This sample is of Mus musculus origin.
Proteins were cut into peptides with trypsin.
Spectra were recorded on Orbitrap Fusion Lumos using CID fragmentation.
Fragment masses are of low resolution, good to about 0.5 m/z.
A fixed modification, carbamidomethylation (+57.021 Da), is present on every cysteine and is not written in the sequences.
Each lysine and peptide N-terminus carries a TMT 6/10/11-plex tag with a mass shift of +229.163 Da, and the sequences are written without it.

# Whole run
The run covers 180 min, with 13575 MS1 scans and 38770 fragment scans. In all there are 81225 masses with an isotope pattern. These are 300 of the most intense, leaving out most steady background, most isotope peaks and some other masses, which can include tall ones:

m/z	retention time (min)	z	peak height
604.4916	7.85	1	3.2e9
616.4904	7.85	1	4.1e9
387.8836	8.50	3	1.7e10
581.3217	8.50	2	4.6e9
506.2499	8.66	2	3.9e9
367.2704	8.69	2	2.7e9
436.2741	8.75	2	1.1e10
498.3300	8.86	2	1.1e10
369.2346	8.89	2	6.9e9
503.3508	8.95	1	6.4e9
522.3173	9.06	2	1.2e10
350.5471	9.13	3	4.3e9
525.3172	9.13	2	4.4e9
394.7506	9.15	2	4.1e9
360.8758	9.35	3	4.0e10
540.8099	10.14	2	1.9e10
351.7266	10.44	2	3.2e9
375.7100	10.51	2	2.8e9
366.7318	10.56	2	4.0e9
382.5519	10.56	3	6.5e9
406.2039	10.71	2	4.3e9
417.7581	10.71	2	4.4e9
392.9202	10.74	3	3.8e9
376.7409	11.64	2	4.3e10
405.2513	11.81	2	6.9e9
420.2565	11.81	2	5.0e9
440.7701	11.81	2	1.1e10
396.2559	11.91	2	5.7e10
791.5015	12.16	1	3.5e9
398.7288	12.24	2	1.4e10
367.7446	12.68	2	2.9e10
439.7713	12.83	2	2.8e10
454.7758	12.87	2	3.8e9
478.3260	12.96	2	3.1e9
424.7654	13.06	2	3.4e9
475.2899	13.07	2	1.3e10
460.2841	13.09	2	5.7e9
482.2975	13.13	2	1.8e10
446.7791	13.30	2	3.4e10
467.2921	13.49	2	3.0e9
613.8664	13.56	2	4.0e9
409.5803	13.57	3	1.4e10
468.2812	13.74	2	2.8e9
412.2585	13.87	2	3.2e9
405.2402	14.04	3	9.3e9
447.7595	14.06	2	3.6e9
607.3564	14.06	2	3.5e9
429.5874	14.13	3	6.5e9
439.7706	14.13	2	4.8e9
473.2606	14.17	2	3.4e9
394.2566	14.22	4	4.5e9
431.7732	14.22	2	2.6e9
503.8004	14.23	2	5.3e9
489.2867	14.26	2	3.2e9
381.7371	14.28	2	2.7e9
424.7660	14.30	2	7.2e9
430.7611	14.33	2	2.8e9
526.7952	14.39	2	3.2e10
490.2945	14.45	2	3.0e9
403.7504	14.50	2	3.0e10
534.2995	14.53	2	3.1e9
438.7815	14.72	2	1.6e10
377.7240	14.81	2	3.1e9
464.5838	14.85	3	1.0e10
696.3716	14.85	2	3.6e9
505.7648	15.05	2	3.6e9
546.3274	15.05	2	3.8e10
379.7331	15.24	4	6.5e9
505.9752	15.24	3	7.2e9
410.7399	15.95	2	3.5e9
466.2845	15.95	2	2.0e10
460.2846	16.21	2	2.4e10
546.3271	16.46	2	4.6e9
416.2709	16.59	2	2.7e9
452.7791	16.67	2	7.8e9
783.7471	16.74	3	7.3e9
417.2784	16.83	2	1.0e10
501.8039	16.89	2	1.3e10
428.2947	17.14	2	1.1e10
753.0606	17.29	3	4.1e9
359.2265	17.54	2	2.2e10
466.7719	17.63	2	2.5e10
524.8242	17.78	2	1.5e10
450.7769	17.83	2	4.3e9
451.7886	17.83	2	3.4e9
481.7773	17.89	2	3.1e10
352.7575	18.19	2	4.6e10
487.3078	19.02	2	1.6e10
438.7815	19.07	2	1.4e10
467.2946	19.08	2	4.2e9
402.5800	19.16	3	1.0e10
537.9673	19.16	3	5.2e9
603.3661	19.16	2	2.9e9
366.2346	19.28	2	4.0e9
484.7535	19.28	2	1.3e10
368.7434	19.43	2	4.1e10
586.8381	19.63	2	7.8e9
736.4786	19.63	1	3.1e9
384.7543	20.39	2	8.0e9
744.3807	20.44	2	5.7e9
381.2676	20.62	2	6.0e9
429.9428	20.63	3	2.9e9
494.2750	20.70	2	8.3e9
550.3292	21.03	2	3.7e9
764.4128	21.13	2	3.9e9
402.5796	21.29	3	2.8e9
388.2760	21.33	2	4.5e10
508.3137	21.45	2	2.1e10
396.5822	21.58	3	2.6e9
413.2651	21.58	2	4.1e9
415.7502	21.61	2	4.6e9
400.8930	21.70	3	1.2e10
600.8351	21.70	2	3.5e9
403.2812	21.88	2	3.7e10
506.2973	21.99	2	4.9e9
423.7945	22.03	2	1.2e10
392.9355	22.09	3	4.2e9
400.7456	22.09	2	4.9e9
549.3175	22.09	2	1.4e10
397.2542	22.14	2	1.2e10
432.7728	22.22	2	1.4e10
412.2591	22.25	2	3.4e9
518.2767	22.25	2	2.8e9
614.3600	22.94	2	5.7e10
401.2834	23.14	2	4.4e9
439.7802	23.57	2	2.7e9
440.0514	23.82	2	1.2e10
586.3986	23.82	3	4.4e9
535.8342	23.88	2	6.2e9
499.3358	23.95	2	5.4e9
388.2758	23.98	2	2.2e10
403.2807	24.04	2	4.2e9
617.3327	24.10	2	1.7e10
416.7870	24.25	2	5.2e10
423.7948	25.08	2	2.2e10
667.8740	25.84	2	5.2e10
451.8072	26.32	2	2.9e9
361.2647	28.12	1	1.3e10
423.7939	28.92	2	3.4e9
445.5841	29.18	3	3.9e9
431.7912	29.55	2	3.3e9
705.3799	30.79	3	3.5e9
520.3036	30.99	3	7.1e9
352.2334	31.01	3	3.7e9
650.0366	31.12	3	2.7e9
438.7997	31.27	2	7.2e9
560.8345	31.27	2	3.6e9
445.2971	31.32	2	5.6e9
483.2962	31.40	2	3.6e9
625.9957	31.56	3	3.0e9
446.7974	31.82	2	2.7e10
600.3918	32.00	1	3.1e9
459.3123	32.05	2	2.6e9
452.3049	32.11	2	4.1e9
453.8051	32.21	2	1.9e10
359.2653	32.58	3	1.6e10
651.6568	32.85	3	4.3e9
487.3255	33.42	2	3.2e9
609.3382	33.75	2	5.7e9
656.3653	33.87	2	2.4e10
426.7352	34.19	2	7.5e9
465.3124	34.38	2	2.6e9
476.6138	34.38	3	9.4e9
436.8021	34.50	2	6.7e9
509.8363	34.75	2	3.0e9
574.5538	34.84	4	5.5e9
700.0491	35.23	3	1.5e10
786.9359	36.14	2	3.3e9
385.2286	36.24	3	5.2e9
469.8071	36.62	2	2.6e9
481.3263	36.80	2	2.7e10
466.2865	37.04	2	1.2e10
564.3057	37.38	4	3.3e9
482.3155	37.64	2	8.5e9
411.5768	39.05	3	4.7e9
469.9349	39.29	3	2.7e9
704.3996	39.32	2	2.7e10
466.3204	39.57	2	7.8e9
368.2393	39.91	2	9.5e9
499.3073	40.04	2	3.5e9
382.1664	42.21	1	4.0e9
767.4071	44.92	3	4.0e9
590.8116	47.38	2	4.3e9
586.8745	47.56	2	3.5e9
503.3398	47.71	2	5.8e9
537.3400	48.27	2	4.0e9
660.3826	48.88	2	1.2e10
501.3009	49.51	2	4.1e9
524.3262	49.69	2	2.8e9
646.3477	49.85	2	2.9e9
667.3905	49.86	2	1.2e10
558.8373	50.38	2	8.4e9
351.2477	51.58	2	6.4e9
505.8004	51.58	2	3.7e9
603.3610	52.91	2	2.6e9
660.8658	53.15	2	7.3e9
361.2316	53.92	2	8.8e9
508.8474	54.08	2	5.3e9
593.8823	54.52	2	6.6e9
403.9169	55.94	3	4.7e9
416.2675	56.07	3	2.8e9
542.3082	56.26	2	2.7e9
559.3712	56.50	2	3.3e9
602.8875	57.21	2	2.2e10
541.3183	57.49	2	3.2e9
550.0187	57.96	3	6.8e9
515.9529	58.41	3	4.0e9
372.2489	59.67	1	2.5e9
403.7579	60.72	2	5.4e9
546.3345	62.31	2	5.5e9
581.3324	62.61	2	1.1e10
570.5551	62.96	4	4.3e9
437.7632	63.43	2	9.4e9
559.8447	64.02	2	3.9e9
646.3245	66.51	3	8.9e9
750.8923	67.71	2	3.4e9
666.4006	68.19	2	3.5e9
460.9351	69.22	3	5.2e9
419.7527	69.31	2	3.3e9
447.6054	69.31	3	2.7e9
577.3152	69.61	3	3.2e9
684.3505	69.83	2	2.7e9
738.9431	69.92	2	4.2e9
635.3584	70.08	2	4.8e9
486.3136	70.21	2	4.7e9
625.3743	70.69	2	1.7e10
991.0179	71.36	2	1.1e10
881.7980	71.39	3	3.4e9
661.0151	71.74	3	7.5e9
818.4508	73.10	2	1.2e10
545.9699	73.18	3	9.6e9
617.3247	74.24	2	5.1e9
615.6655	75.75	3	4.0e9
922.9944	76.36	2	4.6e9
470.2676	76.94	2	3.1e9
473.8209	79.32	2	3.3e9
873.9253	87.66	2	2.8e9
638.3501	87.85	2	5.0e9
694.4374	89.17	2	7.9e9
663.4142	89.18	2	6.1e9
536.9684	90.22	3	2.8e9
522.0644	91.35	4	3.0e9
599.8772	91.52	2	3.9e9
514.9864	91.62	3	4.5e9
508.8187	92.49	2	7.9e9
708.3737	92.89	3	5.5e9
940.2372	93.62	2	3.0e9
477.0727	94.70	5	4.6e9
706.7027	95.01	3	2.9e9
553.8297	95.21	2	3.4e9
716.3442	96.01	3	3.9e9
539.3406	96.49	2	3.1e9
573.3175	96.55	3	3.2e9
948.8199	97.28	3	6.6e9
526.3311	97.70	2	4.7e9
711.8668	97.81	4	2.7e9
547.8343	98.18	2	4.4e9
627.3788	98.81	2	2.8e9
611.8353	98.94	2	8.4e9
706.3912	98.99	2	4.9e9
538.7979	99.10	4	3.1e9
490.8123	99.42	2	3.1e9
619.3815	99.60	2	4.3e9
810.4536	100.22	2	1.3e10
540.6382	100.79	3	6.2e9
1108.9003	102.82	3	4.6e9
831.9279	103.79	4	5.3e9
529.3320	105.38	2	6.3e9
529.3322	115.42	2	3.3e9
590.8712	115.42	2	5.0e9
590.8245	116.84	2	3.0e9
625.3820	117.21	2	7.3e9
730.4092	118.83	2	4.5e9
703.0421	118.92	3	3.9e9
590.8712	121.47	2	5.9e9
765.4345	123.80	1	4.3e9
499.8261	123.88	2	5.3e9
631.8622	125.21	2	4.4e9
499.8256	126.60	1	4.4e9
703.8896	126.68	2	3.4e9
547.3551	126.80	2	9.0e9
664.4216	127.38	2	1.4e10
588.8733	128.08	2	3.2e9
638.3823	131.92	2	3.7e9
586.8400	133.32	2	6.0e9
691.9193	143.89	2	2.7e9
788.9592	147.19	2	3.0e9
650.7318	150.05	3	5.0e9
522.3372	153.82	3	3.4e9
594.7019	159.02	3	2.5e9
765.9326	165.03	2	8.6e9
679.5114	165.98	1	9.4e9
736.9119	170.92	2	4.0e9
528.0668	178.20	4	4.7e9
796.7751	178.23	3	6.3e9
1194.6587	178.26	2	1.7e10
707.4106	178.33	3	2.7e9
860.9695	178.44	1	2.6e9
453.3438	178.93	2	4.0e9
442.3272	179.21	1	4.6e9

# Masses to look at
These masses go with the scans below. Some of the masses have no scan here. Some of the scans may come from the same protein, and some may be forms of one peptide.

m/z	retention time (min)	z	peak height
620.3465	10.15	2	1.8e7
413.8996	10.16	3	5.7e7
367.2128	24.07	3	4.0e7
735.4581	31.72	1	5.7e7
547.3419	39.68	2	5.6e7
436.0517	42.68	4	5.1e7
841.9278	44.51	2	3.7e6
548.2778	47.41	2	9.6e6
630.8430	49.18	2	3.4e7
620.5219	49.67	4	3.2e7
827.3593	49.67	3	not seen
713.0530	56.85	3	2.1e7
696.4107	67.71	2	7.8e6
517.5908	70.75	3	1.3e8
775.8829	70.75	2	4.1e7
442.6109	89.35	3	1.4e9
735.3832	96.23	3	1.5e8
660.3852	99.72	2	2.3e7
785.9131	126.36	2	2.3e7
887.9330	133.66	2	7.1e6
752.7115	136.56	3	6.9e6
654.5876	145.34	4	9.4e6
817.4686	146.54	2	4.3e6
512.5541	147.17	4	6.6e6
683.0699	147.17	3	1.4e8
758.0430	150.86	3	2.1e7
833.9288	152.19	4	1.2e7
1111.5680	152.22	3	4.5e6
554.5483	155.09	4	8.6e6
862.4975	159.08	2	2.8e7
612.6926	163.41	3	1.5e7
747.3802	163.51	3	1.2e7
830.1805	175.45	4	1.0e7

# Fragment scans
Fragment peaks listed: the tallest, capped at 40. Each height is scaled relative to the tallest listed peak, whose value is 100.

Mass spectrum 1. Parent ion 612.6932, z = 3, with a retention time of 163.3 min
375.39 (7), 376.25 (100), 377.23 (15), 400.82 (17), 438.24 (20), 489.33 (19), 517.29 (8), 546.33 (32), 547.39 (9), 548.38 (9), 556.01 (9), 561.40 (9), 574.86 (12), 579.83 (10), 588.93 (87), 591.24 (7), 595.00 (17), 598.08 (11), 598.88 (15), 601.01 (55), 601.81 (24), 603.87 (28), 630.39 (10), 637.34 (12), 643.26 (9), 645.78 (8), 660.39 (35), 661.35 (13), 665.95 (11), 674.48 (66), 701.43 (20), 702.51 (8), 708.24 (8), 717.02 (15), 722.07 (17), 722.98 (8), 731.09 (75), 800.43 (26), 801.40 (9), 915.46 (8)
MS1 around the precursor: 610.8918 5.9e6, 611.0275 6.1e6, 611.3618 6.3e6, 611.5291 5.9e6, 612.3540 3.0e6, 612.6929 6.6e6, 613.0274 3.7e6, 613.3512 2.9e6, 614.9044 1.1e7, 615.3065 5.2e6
Peak identities: 376.25 y1 | 377.23 y1 isotope | 400.82 b6²⁺ | 489.33 y2 | 517.29 b3 | 546.33 y3 | 547.39 y3 isotope | 579.83 b9-H2O²⁺ | 588.93 b9²⁺ | 603.87 y9²⁺ | 630.39 b4 | 645.78 b10²⁺ | 660.39 y4 | 661.35 y4 isotope | 674.48 b11²⁺ | 701.43 b5 | 702.51 b5 isotope | 722.07 b12-H2O²⁺ | 731.09 b12²⁺ | 800.43 b6 | 801.40 b6 isotope | 915.46 b7
Best match: STVLAVDNFNGIK [almost certain]
From: RNA-binding motif protein, X-linked 2 (Rbmx2, Q8R0F5)

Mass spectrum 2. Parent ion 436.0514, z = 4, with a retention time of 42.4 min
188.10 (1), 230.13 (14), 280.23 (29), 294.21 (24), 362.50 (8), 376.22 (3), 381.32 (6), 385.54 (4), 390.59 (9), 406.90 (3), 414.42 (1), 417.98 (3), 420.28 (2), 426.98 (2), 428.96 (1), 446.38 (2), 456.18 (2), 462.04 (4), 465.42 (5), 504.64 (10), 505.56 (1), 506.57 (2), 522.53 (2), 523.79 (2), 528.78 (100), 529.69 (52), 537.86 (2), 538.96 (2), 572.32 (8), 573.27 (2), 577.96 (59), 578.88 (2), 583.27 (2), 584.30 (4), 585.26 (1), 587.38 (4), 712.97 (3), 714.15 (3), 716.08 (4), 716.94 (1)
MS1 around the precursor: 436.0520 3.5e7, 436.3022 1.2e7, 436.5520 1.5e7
Peak identities: 294.21 b1²⁺ | 376.22 y1 | 390.59 b4³⁺ | 406.90 b3²⁺ | 465.42 y4²⁺ | 572.32 y3 | 573.27 y3 isotope | 577.96 y6²⁺ | 587.38 b1
Best match: KPQKPVK [more likely than not]
From: Vacuolar protein sorting-associated protein 4B (Vps4b, P46467), if the peptide is right

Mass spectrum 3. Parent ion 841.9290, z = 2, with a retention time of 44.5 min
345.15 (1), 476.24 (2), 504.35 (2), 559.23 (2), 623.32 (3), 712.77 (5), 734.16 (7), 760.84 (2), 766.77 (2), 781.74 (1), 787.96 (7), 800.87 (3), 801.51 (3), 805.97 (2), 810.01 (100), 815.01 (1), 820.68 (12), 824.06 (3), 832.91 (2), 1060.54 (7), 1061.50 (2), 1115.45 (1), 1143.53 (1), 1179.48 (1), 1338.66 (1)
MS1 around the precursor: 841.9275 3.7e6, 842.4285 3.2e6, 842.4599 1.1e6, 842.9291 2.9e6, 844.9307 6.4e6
Peak identities: 345.15 b1 | 476.24 b2 | 504.35 y2 | 623.32 b3 | 832.91 parent-H2O²⁺ | 1060.54 y7 | 1061.50 y7 isotope | 1179.48 b8
Best match: DMM[+15.9949]PQTTEQK [more likely than not]; or DM[+15.9949]MPQTTEQK [less likely]
Too few site-determining ions to place the modification firmly.
From: Synergin gamma (Synrg, Q5SV85)

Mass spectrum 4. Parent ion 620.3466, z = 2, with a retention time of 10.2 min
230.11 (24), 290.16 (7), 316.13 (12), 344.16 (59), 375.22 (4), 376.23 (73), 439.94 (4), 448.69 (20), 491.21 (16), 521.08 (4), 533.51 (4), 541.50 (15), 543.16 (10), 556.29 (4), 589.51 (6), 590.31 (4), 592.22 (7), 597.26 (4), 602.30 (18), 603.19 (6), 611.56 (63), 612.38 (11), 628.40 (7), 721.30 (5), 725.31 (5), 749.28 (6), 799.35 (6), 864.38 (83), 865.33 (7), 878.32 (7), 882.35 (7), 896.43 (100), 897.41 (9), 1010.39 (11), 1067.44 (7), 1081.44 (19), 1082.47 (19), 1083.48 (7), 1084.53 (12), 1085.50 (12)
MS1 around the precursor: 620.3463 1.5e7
Peak identities: 316.13 a1 | 344.16 b1 | 375.22 b5²⁺ | 376.23 y1 | 448.69 y6²⁺ | 491.21 y2 | 611.56 parent-H2O²⁺ | 628.40 y3 | 721.30 a5 | 725.31 y4-NH3 | 749.28 b5 | 799.35 y5 | 864.38 b6 | 865.33 b6 isotope | 896.43 y6 | 897.41 y6 isotope
Best match: NPGNHDK [almost certain]
From: Tyrosinase (Tyr, P11344)

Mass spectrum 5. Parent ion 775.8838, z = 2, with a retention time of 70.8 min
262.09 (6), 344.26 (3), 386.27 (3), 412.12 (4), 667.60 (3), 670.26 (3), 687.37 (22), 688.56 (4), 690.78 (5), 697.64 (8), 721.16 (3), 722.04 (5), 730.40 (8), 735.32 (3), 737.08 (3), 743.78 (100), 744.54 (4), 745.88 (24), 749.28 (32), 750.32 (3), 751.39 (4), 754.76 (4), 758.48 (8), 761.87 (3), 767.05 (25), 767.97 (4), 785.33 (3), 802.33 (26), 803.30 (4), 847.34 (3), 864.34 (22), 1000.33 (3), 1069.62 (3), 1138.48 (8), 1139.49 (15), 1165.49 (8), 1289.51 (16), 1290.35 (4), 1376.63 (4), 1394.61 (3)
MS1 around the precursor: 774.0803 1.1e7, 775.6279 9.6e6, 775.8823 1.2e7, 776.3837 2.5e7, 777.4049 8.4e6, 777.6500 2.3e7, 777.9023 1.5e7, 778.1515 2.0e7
Peak identities: 262.09 y2 | 386.27 b1 | 670.26 b3-NH3 | 687.37 b3 | 688.56 b3 isotope | 749.28 y6 | 750.32 y6 isotope | 767.05 parent-H2O²⁺ | 785.33 b4-NH3 | 802.33 b4 | 803.30 b4 isotope | 847.34 y7-NH3 | 864.34 y7 | 1165.49 y9 | 1289.51 b8 | 1290.35 b8 isotope | 1376.63 b9
Best match: RWDDVVCESR [almost certain]
From: Laminin subunit beta-2 (Lamb2, Q61292)

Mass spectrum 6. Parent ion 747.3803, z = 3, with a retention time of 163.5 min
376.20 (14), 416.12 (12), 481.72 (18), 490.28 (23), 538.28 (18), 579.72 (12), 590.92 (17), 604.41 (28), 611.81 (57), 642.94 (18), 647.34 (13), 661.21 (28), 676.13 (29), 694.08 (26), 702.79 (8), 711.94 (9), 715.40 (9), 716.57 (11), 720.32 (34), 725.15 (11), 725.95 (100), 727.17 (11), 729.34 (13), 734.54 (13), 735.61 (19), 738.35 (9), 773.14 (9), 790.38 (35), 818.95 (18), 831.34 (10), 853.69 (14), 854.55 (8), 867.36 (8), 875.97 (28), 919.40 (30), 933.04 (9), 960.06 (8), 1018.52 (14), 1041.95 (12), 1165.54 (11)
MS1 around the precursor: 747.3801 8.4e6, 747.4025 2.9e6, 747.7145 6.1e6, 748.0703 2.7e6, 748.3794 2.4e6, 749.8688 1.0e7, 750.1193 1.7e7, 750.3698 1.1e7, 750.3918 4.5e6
Peak identities: 376.20 y1 | 416.12 b5²⁺ | 481.72 b6²⁺ | 490.28 y2 | 538.28 b7²⁺ | 604.41 y3 | 611.81 b8²⁺ | 661.21 b9²⁺ | 725.95 b10²⁺ | 790.38 y4 | 818.95 b11²⁺ | 831.34 b5 or y11²⁺ | 875.97 b12²⁺ | 919.40 y5 | 933.04 b13²⁺ | 1018.52 y6 | 1165.54 y7
Best match: TFTDHMLM[+15.9949]VEWNNK [almost certain]
From: Branched-chain-amino-acid aminotransferase, mitochondrial (Bcat2, O35855)

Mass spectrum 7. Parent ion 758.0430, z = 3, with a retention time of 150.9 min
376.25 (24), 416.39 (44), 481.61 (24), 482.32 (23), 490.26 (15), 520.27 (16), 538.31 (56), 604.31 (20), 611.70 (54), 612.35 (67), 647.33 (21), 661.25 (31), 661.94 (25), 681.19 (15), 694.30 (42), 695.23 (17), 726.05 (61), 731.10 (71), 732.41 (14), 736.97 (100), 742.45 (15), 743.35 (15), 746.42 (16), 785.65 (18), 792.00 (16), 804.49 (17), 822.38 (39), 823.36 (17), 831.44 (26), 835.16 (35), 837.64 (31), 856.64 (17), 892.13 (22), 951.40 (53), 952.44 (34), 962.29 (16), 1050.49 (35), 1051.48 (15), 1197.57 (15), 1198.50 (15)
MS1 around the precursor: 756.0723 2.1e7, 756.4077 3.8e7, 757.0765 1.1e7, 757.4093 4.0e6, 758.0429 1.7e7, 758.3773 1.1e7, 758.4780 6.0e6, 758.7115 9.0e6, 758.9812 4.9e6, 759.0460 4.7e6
Relative to scan 6, the neutral mass is about 31.99 Da heavier. The peaks in common include scan 6's b6²⁺, b7²⁺, b8²⁺, b9²⁺, b10²⁺, y1, y2 and y3. Shifted by that mass, divided by the ion's charge: scan 6's b11²⁺ to 835.16, b12²⁺ to 892.13, y4 to 822.38, y5 to 951.40, y6 to 1050.49.
Peak identities: 376.25 y1 | 416.39 b5²⁺ | 481.61 b6²⁺ | 490.26 y2 | 538.31 b7²⁺ | 604.31 y3 | 611.70 b8²⁺ | 661.25 b9²⁺ | 694.30 b4 | 695.23 b4 isotope | 726.05 b10²⁺ | 822.38 y4 | 823.36 y4 isotope | 831.44 b5 | 835.16 b11²⁺ | 892.13 b12²⁺ | 951.40 y5 | 952.44 y5 isotope | 962.29 b6 or y13-H2O²⁺ | 1050.49 y6 | 1051.48 y6 isotope | 1197.57 y7
Best match: TFTDHMLM[+15.9949]VEW[+31.9898]NNK [highly likely]
From: Branched-chain-amino-acid aminotransferase, mitochondrial (Bcat2, O35855)

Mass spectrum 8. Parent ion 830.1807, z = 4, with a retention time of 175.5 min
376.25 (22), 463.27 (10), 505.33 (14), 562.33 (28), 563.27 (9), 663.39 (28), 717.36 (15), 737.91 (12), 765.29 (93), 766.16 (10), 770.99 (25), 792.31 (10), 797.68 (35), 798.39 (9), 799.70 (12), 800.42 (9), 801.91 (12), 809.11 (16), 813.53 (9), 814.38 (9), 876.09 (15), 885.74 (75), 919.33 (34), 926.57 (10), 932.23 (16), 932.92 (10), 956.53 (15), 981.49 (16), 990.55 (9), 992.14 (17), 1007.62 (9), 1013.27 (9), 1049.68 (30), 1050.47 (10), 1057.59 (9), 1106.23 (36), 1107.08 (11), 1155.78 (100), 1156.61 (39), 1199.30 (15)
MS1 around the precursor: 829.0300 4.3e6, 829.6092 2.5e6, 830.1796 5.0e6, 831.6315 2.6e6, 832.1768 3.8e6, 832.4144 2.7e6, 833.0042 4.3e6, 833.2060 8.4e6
Peak identities: 376.25 y1 | 505.33 y2 | 562.33 y3 | 563.27 y3 isotope | 663.39 y4 | 792.31 y5 | 800.42 b5 | 876.09 b13²⁺ | 926.57 b14²⁺ | 992.14 b15²⁺ | 1007.62 y7 | 1049.68 b16²⁺ | 1106.23 b17²⁺ | 1155.78 b18²⁺ | 1199.30 b19²⁺
Best match: LIQSEEINDTHIQTMDLVSQETGEK at M+1 [almost certain]
From: STE20-like serine/threonine-protein kinase (Slk, O54988)

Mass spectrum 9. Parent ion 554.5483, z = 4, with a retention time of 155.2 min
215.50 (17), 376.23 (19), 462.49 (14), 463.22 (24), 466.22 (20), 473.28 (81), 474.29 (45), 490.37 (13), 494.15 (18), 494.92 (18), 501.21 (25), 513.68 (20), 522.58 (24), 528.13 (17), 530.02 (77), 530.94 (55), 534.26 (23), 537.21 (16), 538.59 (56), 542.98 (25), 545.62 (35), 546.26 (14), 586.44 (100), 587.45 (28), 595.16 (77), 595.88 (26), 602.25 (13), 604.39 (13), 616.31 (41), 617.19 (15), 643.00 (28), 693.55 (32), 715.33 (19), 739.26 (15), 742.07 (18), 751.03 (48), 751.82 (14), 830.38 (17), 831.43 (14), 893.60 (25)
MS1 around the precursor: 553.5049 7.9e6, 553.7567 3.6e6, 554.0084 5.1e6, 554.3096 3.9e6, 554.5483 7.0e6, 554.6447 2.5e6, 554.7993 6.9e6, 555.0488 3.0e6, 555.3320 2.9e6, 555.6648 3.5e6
Peak identities: 473.28 a3 | 494.15 y8²⁺ | 501.21 b3 | 530.02 y9²⁺ | 534.26 y14³⁺ | 586.44 y10²⁺ | 602.25 y5 | 616.31 b4 | 617.19 b4 isotope | 643.00 y11²⁺ | 693.55 y12²⁺ | 715.33 b5 | 751.03 y13²⁺ | 830.38 b6 | 893.60 y16²⁺ or b15²⁺
Best match: SLADVDTILAHTM[+15.9949]GDVRR [almost certain]
From: Laminin subunit beta-2 (Lamb2, Q61292)

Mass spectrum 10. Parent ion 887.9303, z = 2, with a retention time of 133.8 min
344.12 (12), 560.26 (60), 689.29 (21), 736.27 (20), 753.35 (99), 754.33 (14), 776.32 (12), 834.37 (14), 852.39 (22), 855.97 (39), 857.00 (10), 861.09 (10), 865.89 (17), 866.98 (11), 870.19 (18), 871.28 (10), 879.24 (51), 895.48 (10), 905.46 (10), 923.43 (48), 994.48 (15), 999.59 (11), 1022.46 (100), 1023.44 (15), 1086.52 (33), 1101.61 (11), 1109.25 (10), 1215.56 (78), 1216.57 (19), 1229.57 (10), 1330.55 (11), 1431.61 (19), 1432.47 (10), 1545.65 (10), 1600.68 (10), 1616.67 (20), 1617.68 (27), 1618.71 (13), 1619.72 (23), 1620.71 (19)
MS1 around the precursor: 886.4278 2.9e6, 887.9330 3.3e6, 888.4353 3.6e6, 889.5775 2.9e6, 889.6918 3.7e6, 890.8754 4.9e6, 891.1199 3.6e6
Peak identities: 344.12 b1 | 560.26 b3 | 689.29 b4 | 736.27 y6-NH3 | 753.35 y6 | 754.33 y6 isotope | 776.32 b5 | 834.37 y7-H2O | 852.39 y7 | 879.24 parent-H2O²⁺ | 905.46 b6-H2O | 923.43 b6 | 994.48 a7 | 999.59 y8 | 1022.46 b7 | 1023.44 b7 isotope | 1086.52 y9 | 1215.56 y10 | 1216.57 y10 isotope | 1330.55 y11 | 1431.61 y12 | 1432.47 y12 isotope | 1600.68 b12
Best match: NTDESFVPGYNFR [almost certain]
From: P2X purinoceptor 7 (P2rx7, Q9Z1M0)

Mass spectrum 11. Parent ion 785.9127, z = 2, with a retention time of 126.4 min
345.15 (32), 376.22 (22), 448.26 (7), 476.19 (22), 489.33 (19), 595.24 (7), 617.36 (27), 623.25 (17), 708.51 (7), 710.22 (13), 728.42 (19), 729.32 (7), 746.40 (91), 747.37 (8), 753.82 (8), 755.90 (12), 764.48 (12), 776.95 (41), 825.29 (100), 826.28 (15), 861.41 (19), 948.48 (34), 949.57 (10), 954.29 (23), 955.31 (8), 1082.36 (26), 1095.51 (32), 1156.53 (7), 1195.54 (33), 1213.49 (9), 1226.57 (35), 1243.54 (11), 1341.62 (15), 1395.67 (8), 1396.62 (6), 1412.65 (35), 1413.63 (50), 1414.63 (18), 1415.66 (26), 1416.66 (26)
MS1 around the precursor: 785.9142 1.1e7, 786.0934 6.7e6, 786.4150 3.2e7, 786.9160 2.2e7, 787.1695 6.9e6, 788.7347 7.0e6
Peak identities: 345.15 b1 | 376.22 y1 | 448.26 a2 | 476.19 b2 | 489.33 y2 | 595.24 a3 | 617.36 y3 | 623.25 b3 | 710.22 b4 | 728.42 y4-H2O | 746.40 y4 | 747.37 y4 isotope | 776.95 parent-H2O²⁺ | 825.29 b5 | 826.28 b5 isotope | 861.41 y5 | 948.48 y6 | 949.57 y6 isotope | 954.29 b6 | 955.31 b6 isotope | 1082.36 b7 | 1095.51 y7 | 1195.54 b8 | 1226.57 y8
Best match: DMFSDEQLK [almost certain]
From: Rho guanine nucleotide exchange factor 9 (Arhgef9, Q3UTH8)

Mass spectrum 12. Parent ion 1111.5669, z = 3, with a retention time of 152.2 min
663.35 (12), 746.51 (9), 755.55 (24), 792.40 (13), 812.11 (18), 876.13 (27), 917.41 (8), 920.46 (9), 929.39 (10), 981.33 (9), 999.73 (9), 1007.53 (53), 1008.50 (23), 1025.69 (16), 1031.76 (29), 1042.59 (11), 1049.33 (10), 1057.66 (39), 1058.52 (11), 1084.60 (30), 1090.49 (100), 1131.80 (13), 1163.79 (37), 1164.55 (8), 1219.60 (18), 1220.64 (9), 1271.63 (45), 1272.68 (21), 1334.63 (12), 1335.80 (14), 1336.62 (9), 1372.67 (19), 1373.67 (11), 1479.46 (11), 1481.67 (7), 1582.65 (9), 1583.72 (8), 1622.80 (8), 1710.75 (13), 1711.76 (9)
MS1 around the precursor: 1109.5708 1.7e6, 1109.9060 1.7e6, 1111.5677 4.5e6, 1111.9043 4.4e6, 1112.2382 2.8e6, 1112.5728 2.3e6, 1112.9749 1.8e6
Peak identities: 663.35 y4 | 755.55 b11²⁺ | 792.40 y5 | 812.11 b12²⁺ | 876.13 b13²⁺ | 920.46 y6 | 929.39 b6 | 981.33 y15²⁺ | 1007.53 y7 | 1008.50 y7 isotope | 1031.76 y16²⁺ | 1042.59 b7 | 1057.66 b16²⁺ | 1163.79 b18²⁺ | 1219.60 y9 | 1220.64 y9 isotope | 1271.63 b9 | 1272.68 b9 isotope | 1334.63 y10 | 1335.80 b21²⁺ | 1372.67 b10 | 1373.67 b10 isotope | 1479.46 b24²⁺ | 1481.67 y11 | 1582.65 y12 | 1583.72 y12 isotope | 1622.80 b12 | 1710.75 y13 | 1711.76 y13 isotope
Best match: LIQSEEINDTHIQTM[+15.9949]DLVSQETGEK [almost certain]
From: STE20-like serine/threonine-protein kinase (Slk, O54988)

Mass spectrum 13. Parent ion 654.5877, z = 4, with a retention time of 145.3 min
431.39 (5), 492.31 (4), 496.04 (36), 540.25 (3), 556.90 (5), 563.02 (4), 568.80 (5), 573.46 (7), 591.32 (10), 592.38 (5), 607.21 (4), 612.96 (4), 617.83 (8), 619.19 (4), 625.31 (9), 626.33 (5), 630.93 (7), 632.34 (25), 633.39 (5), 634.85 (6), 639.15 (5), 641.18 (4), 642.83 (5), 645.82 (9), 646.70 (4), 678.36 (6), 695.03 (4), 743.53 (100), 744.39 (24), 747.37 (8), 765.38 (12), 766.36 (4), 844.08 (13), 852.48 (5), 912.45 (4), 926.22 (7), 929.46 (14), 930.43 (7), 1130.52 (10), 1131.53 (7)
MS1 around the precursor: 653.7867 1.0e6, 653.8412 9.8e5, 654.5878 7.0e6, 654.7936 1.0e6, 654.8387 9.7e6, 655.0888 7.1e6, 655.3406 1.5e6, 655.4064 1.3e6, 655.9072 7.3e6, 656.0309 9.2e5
Peak identities: 492.31 b2 | 496.04 y10³⁺ | 591.32 b3 | 592.38 b3 isotope | 607.21 y5-H2O | 617.83 y12³⁺ | 625.31 y5 | 626.33 y5 isotope | 630.93 y8²⁺ | 678.36 b4 | 695.03 y9²⁺ | 743.53 y10²⁺ | 747.37 b5-H2O | 765.38 b5 | 766.36 b5 isotope | 852.48 y11²⁺ | 912.45 b6 | 1130.52 b7 | 1131.53 b7 isotope
Best match: VYVSSFW[+31.9898]PQDYKPDTHR [highly likely]
From: Sarcalumenin (Srl, Q7TQ48)

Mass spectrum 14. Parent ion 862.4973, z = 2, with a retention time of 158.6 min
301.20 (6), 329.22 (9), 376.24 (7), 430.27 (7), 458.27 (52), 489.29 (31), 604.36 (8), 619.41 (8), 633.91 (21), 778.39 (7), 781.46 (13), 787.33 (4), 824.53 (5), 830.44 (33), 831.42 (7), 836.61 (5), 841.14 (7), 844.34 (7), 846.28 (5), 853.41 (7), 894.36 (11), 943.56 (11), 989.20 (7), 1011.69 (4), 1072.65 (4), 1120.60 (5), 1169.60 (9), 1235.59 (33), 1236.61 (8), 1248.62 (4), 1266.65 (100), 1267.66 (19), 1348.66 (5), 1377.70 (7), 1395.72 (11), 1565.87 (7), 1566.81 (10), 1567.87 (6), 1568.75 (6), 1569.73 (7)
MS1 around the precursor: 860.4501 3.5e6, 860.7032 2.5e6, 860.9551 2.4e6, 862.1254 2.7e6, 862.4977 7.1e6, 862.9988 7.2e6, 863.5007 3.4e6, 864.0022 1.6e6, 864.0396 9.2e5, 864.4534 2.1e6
Peak identities: 301.20 a1 | 329.22 b1 | 376.24 y1 | 430.27 a2 | 458.27 b2 | 489.29 y2 | 604.36 y3 | 633.91 y9²⁺ | 781.46 b5 | 830.44 y5 | 831.42 y5 isotope | 853.41 parent-H2O²⁺ | 894.36 b6 | 943.56 y6 | 1072.65 y7 | 1120.60 b8 | 1169.60 y8 | 1235.59 b9 | 1236.61 b9 isotope | 1248.62 y9-H2O | 1266.65 y9 | 1267.66 y9 isotope | 1348.66 b10 | 1377.70 y10-H2O | 1395.72 y10
Best match: VEPPELPEDLK [almost certain]
From: Protein THEM6 (Them6, Q80ZW2)

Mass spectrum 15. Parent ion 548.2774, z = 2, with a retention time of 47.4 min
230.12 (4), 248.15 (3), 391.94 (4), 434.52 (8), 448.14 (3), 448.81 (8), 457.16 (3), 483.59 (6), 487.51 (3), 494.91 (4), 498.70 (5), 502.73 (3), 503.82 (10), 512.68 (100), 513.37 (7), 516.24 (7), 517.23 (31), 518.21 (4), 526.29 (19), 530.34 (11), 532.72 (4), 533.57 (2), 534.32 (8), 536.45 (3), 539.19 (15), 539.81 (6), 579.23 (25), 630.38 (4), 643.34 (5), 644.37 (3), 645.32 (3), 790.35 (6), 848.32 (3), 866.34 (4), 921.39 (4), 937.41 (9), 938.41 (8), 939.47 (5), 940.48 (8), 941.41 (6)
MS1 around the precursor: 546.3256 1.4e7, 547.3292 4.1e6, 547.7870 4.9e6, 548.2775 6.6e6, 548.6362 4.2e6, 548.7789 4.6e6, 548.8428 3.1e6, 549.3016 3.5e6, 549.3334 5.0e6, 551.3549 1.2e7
Peak identities: 448.14 y3-H2O | 517.23 b3 | 518.21 b3 isotope | 539.19 parent-H2O²⁺ | 579.23 y4 | 630.38 b4 | 790.35 b5 | 921.39 b6
Best match: ATDICMR [highly likely]
From: Pleckstrin homology domain-containing family F member 1 (Plekhf1, Q3TB82)

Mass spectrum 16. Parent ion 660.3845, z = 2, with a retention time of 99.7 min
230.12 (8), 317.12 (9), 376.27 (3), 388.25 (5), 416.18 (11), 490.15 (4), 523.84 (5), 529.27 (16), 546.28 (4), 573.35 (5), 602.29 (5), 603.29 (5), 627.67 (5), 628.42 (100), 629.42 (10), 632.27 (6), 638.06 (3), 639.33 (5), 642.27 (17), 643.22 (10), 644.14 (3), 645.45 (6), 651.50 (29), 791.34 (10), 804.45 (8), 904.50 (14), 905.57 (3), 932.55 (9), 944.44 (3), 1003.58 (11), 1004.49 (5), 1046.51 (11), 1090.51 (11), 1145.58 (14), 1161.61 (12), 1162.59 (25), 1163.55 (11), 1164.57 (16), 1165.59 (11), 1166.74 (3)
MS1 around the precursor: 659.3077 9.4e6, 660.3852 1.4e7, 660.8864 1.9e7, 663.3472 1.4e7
Peak identities: 317.12 b1 | 416.18 b2 | 529.27 b3 | 639.33 b4-H2O | 651.50 parent-H2O²⁺ | 791.34 y6 | 804.45 b5 | 904.50 y7 | 905.57 y7 isotope | 932.55 b6 | 1003.58 y8 | 1004.49 y8 isotope | 1046.51 b7 | 1145.58 b8
Best match: SVLQFQNVR [almost certain]
From: Potassium voltage-gated channel subfamily B member 1 (Kcnb1, Q03717) (or a close relative)

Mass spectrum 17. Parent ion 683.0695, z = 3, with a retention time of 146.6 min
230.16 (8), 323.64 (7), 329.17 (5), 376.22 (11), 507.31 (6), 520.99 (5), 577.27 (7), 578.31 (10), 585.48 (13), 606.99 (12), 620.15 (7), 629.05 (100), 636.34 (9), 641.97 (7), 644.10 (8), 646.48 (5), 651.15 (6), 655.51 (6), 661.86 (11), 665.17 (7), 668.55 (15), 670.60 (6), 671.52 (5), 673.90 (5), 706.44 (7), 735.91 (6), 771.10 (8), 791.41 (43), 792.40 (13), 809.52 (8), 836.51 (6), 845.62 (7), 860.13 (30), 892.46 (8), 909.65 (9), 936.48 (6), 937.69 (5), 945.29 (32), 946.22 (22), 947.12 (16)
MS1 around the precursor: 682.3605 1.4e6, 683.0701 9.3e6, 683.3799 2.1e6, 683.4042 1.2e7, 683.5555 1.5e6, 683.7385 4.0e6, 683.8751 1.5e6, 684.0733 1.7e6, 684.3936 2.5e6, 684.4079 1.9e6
Peak identities: 323.64 y3²⁺ | 329.17 b1 | 376.22 y1 | 577.27 b3 | 578.31 y8²⁺ | 629.05 y9²⁺ | 646.48 y3 | 735.91 y11²⁺ | 791.41 b5 | 792.40 b5 isotope | 809.52 y12²⁺ | 836.51 b13²⁺ | 860.13 y13²⁺ | 892.46 b6
Best match: VTFVDTPGIIENRK [almost certain]
From: Sarcalumenin (Srl, Q7TQ48)

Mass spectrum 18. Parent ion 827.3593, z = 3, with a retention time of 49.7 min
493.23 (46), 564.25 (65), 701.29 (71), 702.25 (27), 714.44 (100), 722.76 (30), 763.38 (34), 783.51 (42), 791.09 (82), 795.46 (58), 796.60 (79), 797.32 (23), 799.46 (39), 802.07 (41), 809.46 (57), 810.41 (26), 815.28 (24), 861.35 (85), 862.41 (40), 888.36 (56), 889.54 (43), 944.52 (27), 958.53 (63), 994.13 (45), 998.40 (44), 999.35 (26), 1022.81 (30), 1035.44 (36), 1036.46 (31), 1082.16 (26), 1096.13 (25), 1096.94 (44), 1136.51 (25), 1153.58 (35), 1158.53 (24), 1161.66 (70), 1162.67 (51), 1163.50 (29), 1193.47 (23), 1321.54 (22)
Peak identities: 493.23 y5 | 564.25 y6 | 701.29 y7 | 702.25 y7 isotope | 722.76 y13²⁺ | 796.60 y14²⁺ | 861.35 y8 | 862.41 y8 isotope | 888.36 b6 | 958.53 b14²⁺ | 994.13 b15²⁺ | 998.40 y9 | 999.35 y9 isotope | 1022.81 b16²⁺ | 1035.44 b7 | 1036.46 b7 isotope | 1096.13 b17²⁺ | 1096.94 y19²⁺ | 1136.51 b8 | 1158.53 y10 | 1193.47 b9 | 1321.54 b10
Best match: GPTCNEFTGQCHCHAGFGGR at M+1 [almost certain]
From: Laminin subunit beta-2 (Lamb2, Q61292)

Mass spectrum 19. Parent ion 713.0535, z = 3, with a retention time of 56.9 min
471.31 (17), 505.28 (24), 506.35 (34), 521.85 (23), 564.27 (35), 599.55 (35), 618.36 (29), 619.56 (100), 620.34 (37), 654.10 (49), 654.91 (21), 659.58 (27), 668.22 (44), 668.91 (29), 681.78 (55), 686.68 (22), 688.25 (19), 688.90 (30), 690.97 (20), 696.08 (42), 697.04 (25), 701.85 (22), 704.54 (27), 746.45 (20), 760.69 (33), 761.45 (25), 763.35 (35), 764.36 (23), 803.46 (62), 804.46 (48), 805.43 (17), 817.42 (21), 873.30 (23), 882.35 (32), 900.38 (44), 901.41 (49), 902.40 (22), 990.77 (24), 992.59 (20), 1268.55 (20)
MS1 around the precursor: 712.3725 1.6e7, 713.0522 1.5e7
Peak identities: 505.28 y2 | 506.35 y7²⁺ or b2 | 564.27 b7²⁺ | 599.55 b8²⁺ | 618.36 y3 | 619.56 y9²⁺ | 668.22 b9²⁺ | 696.08 b10²⁺ | 746.45 y4 | 760.69 b11²⁺ | 763.35 b4 | 803.46 y5 | 817.42 b12²⁺ | 900.38 b5
Best match: YLQEHPEAHGQIEK [almost certain]
From: Dedicator of cytokinesis protein 1 (Dock1, Q8BUR4)

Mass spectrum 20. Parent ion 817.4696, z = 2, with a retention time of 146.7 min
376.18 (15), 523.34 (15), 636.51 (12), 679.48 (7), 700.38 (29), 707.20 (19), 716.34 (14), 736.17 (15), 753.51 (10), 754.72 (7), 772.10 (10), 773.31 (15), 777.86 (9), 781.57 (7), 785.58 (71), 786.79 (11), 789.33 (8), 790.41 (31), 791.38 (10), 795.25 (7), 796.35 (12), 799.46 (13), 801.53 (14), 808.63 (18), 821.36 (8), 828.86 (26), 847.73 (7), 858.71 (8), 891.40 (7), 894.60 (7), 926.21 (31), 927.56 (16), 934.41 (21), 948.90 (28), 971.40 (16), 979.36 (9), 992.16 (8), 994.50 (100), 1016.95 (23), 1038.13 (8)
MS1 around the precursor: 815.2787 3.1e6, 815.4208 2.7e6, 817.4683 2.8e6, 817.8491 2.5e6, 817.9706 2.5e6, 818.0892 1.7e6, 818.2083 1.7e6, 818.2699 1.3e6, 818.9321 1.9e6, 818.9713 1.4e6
Peak identities: 376.18 y1 | 700.38 y4 | 707.20 b5 | 808.63 parent-H2O²⁺ | 821.36 b6 | 927.56 y6 | 934.41 b7
Best match: FGSADNIPNLK [highly likely]
From: Transmembrane and coiled-coil domains protein 1 (Tmcc1, Q69ZZ6)

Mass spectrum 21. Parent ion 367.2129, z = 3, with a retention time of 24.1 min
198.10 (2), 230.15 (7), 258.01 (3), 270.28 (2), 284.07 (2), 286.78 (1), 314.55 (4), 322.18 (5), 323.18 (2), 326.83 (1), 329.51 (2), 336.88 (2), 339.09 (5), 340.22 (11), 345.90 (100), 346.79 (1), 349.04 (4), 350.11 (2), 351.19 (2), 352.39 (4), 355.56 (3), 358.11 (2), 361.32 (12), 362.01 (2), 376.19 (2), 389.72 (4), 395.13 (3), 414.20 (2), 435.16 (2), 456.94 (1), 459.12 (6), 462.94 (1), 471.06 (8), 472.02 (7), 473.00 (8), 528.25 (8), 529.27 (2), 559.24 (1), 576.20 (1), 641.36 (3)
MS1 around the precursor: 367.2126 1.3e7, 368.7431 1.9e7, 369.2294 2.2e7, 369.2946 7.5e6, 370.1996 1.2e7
Peak identities: 322.18 y2 | 361.32 parent-H2O³⁺ | 389.72 b5²⁺ | 459.12 y3 | 528.25 b3 | 529.27 b3 isotope | 641.36 b4
Best match: ALNLHM[+15.9949]R [highly likely]
From: D-glutamate cyclase, mitochondrial (Dglucy, Q8BH86)

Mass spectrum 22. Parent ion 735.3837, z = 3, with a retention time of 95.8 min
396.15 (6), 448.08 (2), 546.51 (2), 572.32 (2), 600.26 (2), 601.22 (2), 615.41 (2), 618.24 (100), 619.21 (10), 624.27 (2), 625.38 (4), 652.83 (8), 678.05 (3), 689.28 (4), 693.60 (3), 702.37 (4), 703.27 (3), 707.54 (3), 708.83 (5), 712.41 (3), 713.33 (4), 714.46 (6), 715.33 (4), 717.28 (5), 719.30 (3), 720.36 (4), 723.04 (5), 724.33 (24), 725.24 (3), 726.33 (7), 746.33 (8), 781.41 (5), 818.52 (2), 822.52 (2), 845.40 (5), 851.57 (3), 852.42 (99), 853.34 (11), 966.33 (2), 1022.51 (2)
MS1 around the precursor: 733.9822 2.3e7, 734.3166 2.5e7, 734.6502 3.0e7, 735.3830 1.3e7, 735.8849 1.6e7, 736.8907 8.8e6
Peak identities: -
Best match: no reliable match

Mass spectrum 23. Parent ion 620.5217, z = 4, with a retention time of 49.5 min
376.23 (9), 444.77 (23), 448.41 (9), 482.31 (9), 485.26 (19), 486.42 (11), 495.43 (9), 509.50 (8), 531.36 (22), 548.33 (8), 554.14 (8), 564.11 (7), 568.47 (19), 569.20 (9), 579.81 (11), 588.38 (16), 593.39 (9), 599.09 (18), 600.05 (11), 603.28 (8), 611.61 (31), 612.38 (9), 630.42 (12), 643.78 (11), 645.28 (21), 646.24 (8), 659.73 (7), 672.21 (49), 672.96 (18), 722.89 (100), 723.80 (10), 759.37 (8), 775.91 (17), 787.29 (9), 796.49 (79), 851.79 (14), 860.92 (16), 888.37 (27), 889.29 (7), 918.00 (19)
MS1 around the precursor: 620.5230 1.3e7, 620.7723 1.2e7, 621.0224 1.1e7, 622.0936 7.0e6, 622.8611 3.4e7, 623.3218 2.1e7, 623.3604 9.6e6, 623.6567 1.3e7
Peak identities: 485.26 b3 | 531.36 y14³⁺ | 564.11 y6 | 579.81 y10²⁺ | 643.78 y11²⁺ | 645.28 b4 | 646.24 b4 isotope | 672.21 y12²⁺ | 722.89 y13²⁺ | 759.37 b5 | 796.49 y14²⁺ | 860.92 y15²⁺ | 888.37 b6 | 889.29 b6 isotope | 918.00 y16²⁺
Best match: GPTCNEFTGQCHCHAGFGGR [almost certain]
From: Laminin subunit beta-2 (Lamb2, Q61292)

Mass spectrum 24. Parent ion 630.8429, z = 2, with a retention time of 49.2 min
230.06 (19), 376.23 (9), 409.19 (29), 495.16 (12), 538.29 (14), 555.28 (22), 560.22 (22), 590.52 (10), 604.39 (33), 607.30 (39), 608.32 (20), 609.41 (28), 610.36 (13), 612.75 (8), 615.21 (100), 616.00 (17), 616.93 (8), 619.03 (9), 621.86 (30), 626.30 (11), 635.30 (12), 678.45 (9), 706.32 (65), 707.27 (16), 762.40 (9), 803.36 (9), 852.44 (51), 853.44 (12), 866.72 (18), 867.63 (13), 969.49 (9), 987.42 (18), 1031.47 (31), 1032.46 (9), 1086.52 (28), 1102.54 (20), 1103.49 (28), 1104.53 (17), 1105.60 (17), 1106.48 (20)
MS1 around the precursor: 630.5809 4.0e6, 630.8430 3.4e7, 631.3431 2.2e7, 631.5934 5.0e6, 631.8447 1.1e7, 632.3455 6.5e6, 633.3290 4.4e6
Peak identities: -
Best match: no peptide assigned

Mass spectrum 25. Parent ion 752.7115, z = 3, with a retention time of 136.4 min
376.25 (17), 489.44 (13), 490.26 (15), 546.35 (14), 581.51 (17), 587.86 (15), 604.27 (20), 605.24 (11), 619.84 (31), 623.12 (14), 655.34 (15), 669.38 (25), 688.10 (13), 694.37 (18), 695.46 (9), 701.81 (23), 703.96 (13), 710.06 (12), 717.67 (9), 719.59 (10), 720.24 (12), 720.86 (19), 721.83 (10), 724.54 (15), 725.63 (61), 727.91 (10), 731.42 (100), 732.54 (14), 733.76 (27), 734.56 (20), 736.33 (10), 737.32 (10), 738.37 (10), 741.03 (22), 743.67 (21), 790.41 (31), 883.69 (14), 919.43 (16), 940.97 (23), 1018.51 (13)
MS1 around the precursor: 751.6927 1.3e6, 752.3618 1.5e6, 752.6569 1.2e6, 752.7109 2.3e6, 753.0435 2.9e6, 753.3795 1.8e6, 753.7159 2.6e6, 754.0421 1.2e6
Relative to scan 6, the neutral mass is about 15.99 Da heavier. Shared peaks include that scan's y1, y2, y3, y4, y5 and y6. Moved by the same mass, divided by the ion's charge: scan 6's b7²⁺ to 546.35, b8²⁺ to 619.84, b9²⁺ to 669.38, b10²⁺ to 733.76, b13²⁺ to 940.97.
Peak identities: 376.25 y1 | 490.26 y2 | 546.35 b7²⁺ | 604.27 y3 | 619.84 b8²⁺ | 669.38 b9²⁺ | 694.37 b4 | 695.46 b4 isotope | 733.76 b10²⁺ | 790.41 y4 | 919.43 y5 | 940.97 b13²⁺ | 1018.51 y6
Best match: TFTDHM[+15.9949]LM[+15.9949]VEWNNK [almost certain]
From: Branched-chain-amino-acid aminotransferase, mitochondrial (Bcat2, O35855)

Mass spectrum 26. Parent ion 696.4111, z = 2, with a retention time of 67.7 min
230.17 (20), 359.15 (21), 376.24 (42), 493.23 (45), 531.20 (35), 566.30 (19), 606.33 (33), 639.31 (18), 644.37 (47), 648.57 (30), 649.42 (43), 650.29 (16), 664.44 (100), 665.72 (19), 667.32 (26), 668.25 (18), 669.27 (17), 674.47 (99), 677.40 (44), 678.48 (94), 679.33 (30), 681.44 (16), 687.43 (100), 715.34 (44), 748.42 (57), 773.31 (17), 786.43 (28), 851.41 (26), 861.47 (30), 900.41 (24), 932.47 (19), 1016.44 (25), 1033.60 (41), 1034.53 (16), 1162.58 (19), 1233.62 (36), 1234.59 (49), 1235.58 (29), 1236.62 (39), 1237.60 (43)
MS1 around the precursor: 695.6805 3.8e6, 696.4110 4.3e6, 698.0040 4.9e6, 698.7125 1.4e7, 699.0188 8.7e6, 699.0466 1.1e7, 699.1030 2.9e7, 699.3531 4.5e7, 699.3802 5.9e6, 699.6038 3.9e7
Peak identities: 359.15 b1 | 376.24 y1 | 531.20 b3 | 606.33 y3 | 644.37 b4 | 677.40 y4 | 687.43 parent-H2O²⁺ | 715.34 b5 | 748.42 y5 | 786.43 b6 | 861.47 y6 | 932.47 y7 | 1016.44 b8 | 1033.60 y8 | 1034.53 y8 isotope
Best match: ETALAATEK [almost certain]
From: PRELI domain-containing protein 1, mitochondrial (Prelid1, Q8R107)

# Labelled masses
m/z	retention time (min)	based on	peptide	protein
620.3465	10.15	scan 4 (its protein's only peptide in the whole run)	NPGNHDK	Tyr (rests on one peptide)
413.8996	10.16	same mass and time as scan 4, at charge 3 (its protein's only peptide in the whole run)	NPGNHDK	Tyr (rests on one peptide)
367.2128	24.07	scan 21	ALNLHM[+15.9949]R	Dglucy
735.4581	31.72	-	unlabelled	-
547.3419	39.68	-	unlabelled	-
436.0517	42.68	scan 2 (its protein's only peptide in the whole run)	KPQKPVK (uncertain)	Vps4b, if the peptide is right (rests on one peptide)
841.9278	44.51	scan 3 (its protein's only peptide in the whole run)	DMM[+15.9949]PQTTEQK (site uncertain)	Synrg (rests on one peptide)
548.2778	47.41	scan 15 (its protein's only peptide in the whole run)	ATDICMR	Plekhf1 (rests on one peptide)
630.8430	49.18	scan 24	unlabelled	-
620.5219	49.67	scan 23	GPTCNEFTGQCHCHAGFGGR	Lamb2
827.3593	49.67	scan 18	GPTCNEFTGQCHCHAGFGGR at M+1	Lamb2
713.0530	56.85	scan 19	YLQEHPEAHGQIEK	Dock1
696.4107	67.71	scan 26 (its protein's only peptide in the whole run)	ETALAATEK	Prelid1 (rests on one peptide)
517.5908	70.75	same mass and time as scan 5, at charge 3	RWDDVVCESR	Lamb2
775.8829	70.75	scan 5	RWDDVVCESR	Lamb2
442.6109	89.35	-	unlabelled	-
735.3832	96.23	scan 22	unlabelled	-
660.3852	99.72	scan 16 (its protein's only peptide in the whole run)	SVLQFQNVR	Kcnb1 (or a close relative) (rests on one peptide)
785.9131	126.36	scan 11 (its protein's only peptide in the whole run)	DMFSDEQLK	Arhgef9 (rests on one peptide)
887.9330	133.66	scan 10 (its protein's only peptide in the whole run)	NTDESFVPGYNFR	P2rx7 (rests on one peptide)
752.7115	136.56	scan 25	TFTDHM[+15.9949]LM[+15.9949]VEWNNK	Bcat2
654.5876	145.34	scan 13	VYVSSFW[+31.9898]PQDYKPDTHR	Srl
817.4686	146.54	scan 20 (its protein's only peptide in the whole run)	FGSADNIPNLK	Tmcc1 (rests on one peptide)
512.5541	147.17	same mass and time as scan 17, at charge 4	VTFVDTPGIIENRK	Srl
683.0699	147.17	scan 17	VTFVDTPGIIENRK	Srl
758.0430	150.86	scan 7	TFTDHMLM[+15.9949]VEW[+31.9898]NNK	Bcat2
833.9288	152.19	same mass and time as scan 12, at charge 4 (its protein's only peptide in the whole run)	LIQSEEINDTHIQTM[+15.9949]DLVSQETGEK	Slk (rests on one peptide)
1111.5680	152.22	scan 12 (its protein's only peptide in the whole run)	LIQSEEINDTHIQTM[+15.9949]DLVSQETGEK	Slk (rests on one peptide)
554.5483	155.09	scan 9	SLADVDTILAHTM[+15.9949]GDVRR	Lamb2
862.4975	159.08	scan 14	VEPPELPEDLK	Them6
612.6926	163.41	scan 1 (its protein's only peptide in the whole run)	STVLAVDNFNGIK	Rbmx2 (rests on one peptide)
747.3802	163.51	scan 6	TFTDHMLM[+15.9949]VEWNNK	Bcat2
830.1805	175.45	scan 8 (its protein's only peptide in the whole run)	LIQSEEINDTHIQTMDLVSQETGEK at M+1	Slk (rests on one peptide)

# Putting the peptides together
- Scans 5, 9, 18 and 23: 3 peptides of Laminin subunit beta-2 (Lamb2, Q61292). These scans cover residues 199-208, 1105-1124 and 1566-1583 of its 1799 residues.
- Scans 13 and 17: 2 peptides of Sarcalumenin (Srl, Q7TQ48). These scans cover residues 185-198 and 287-303 of its 472 residues.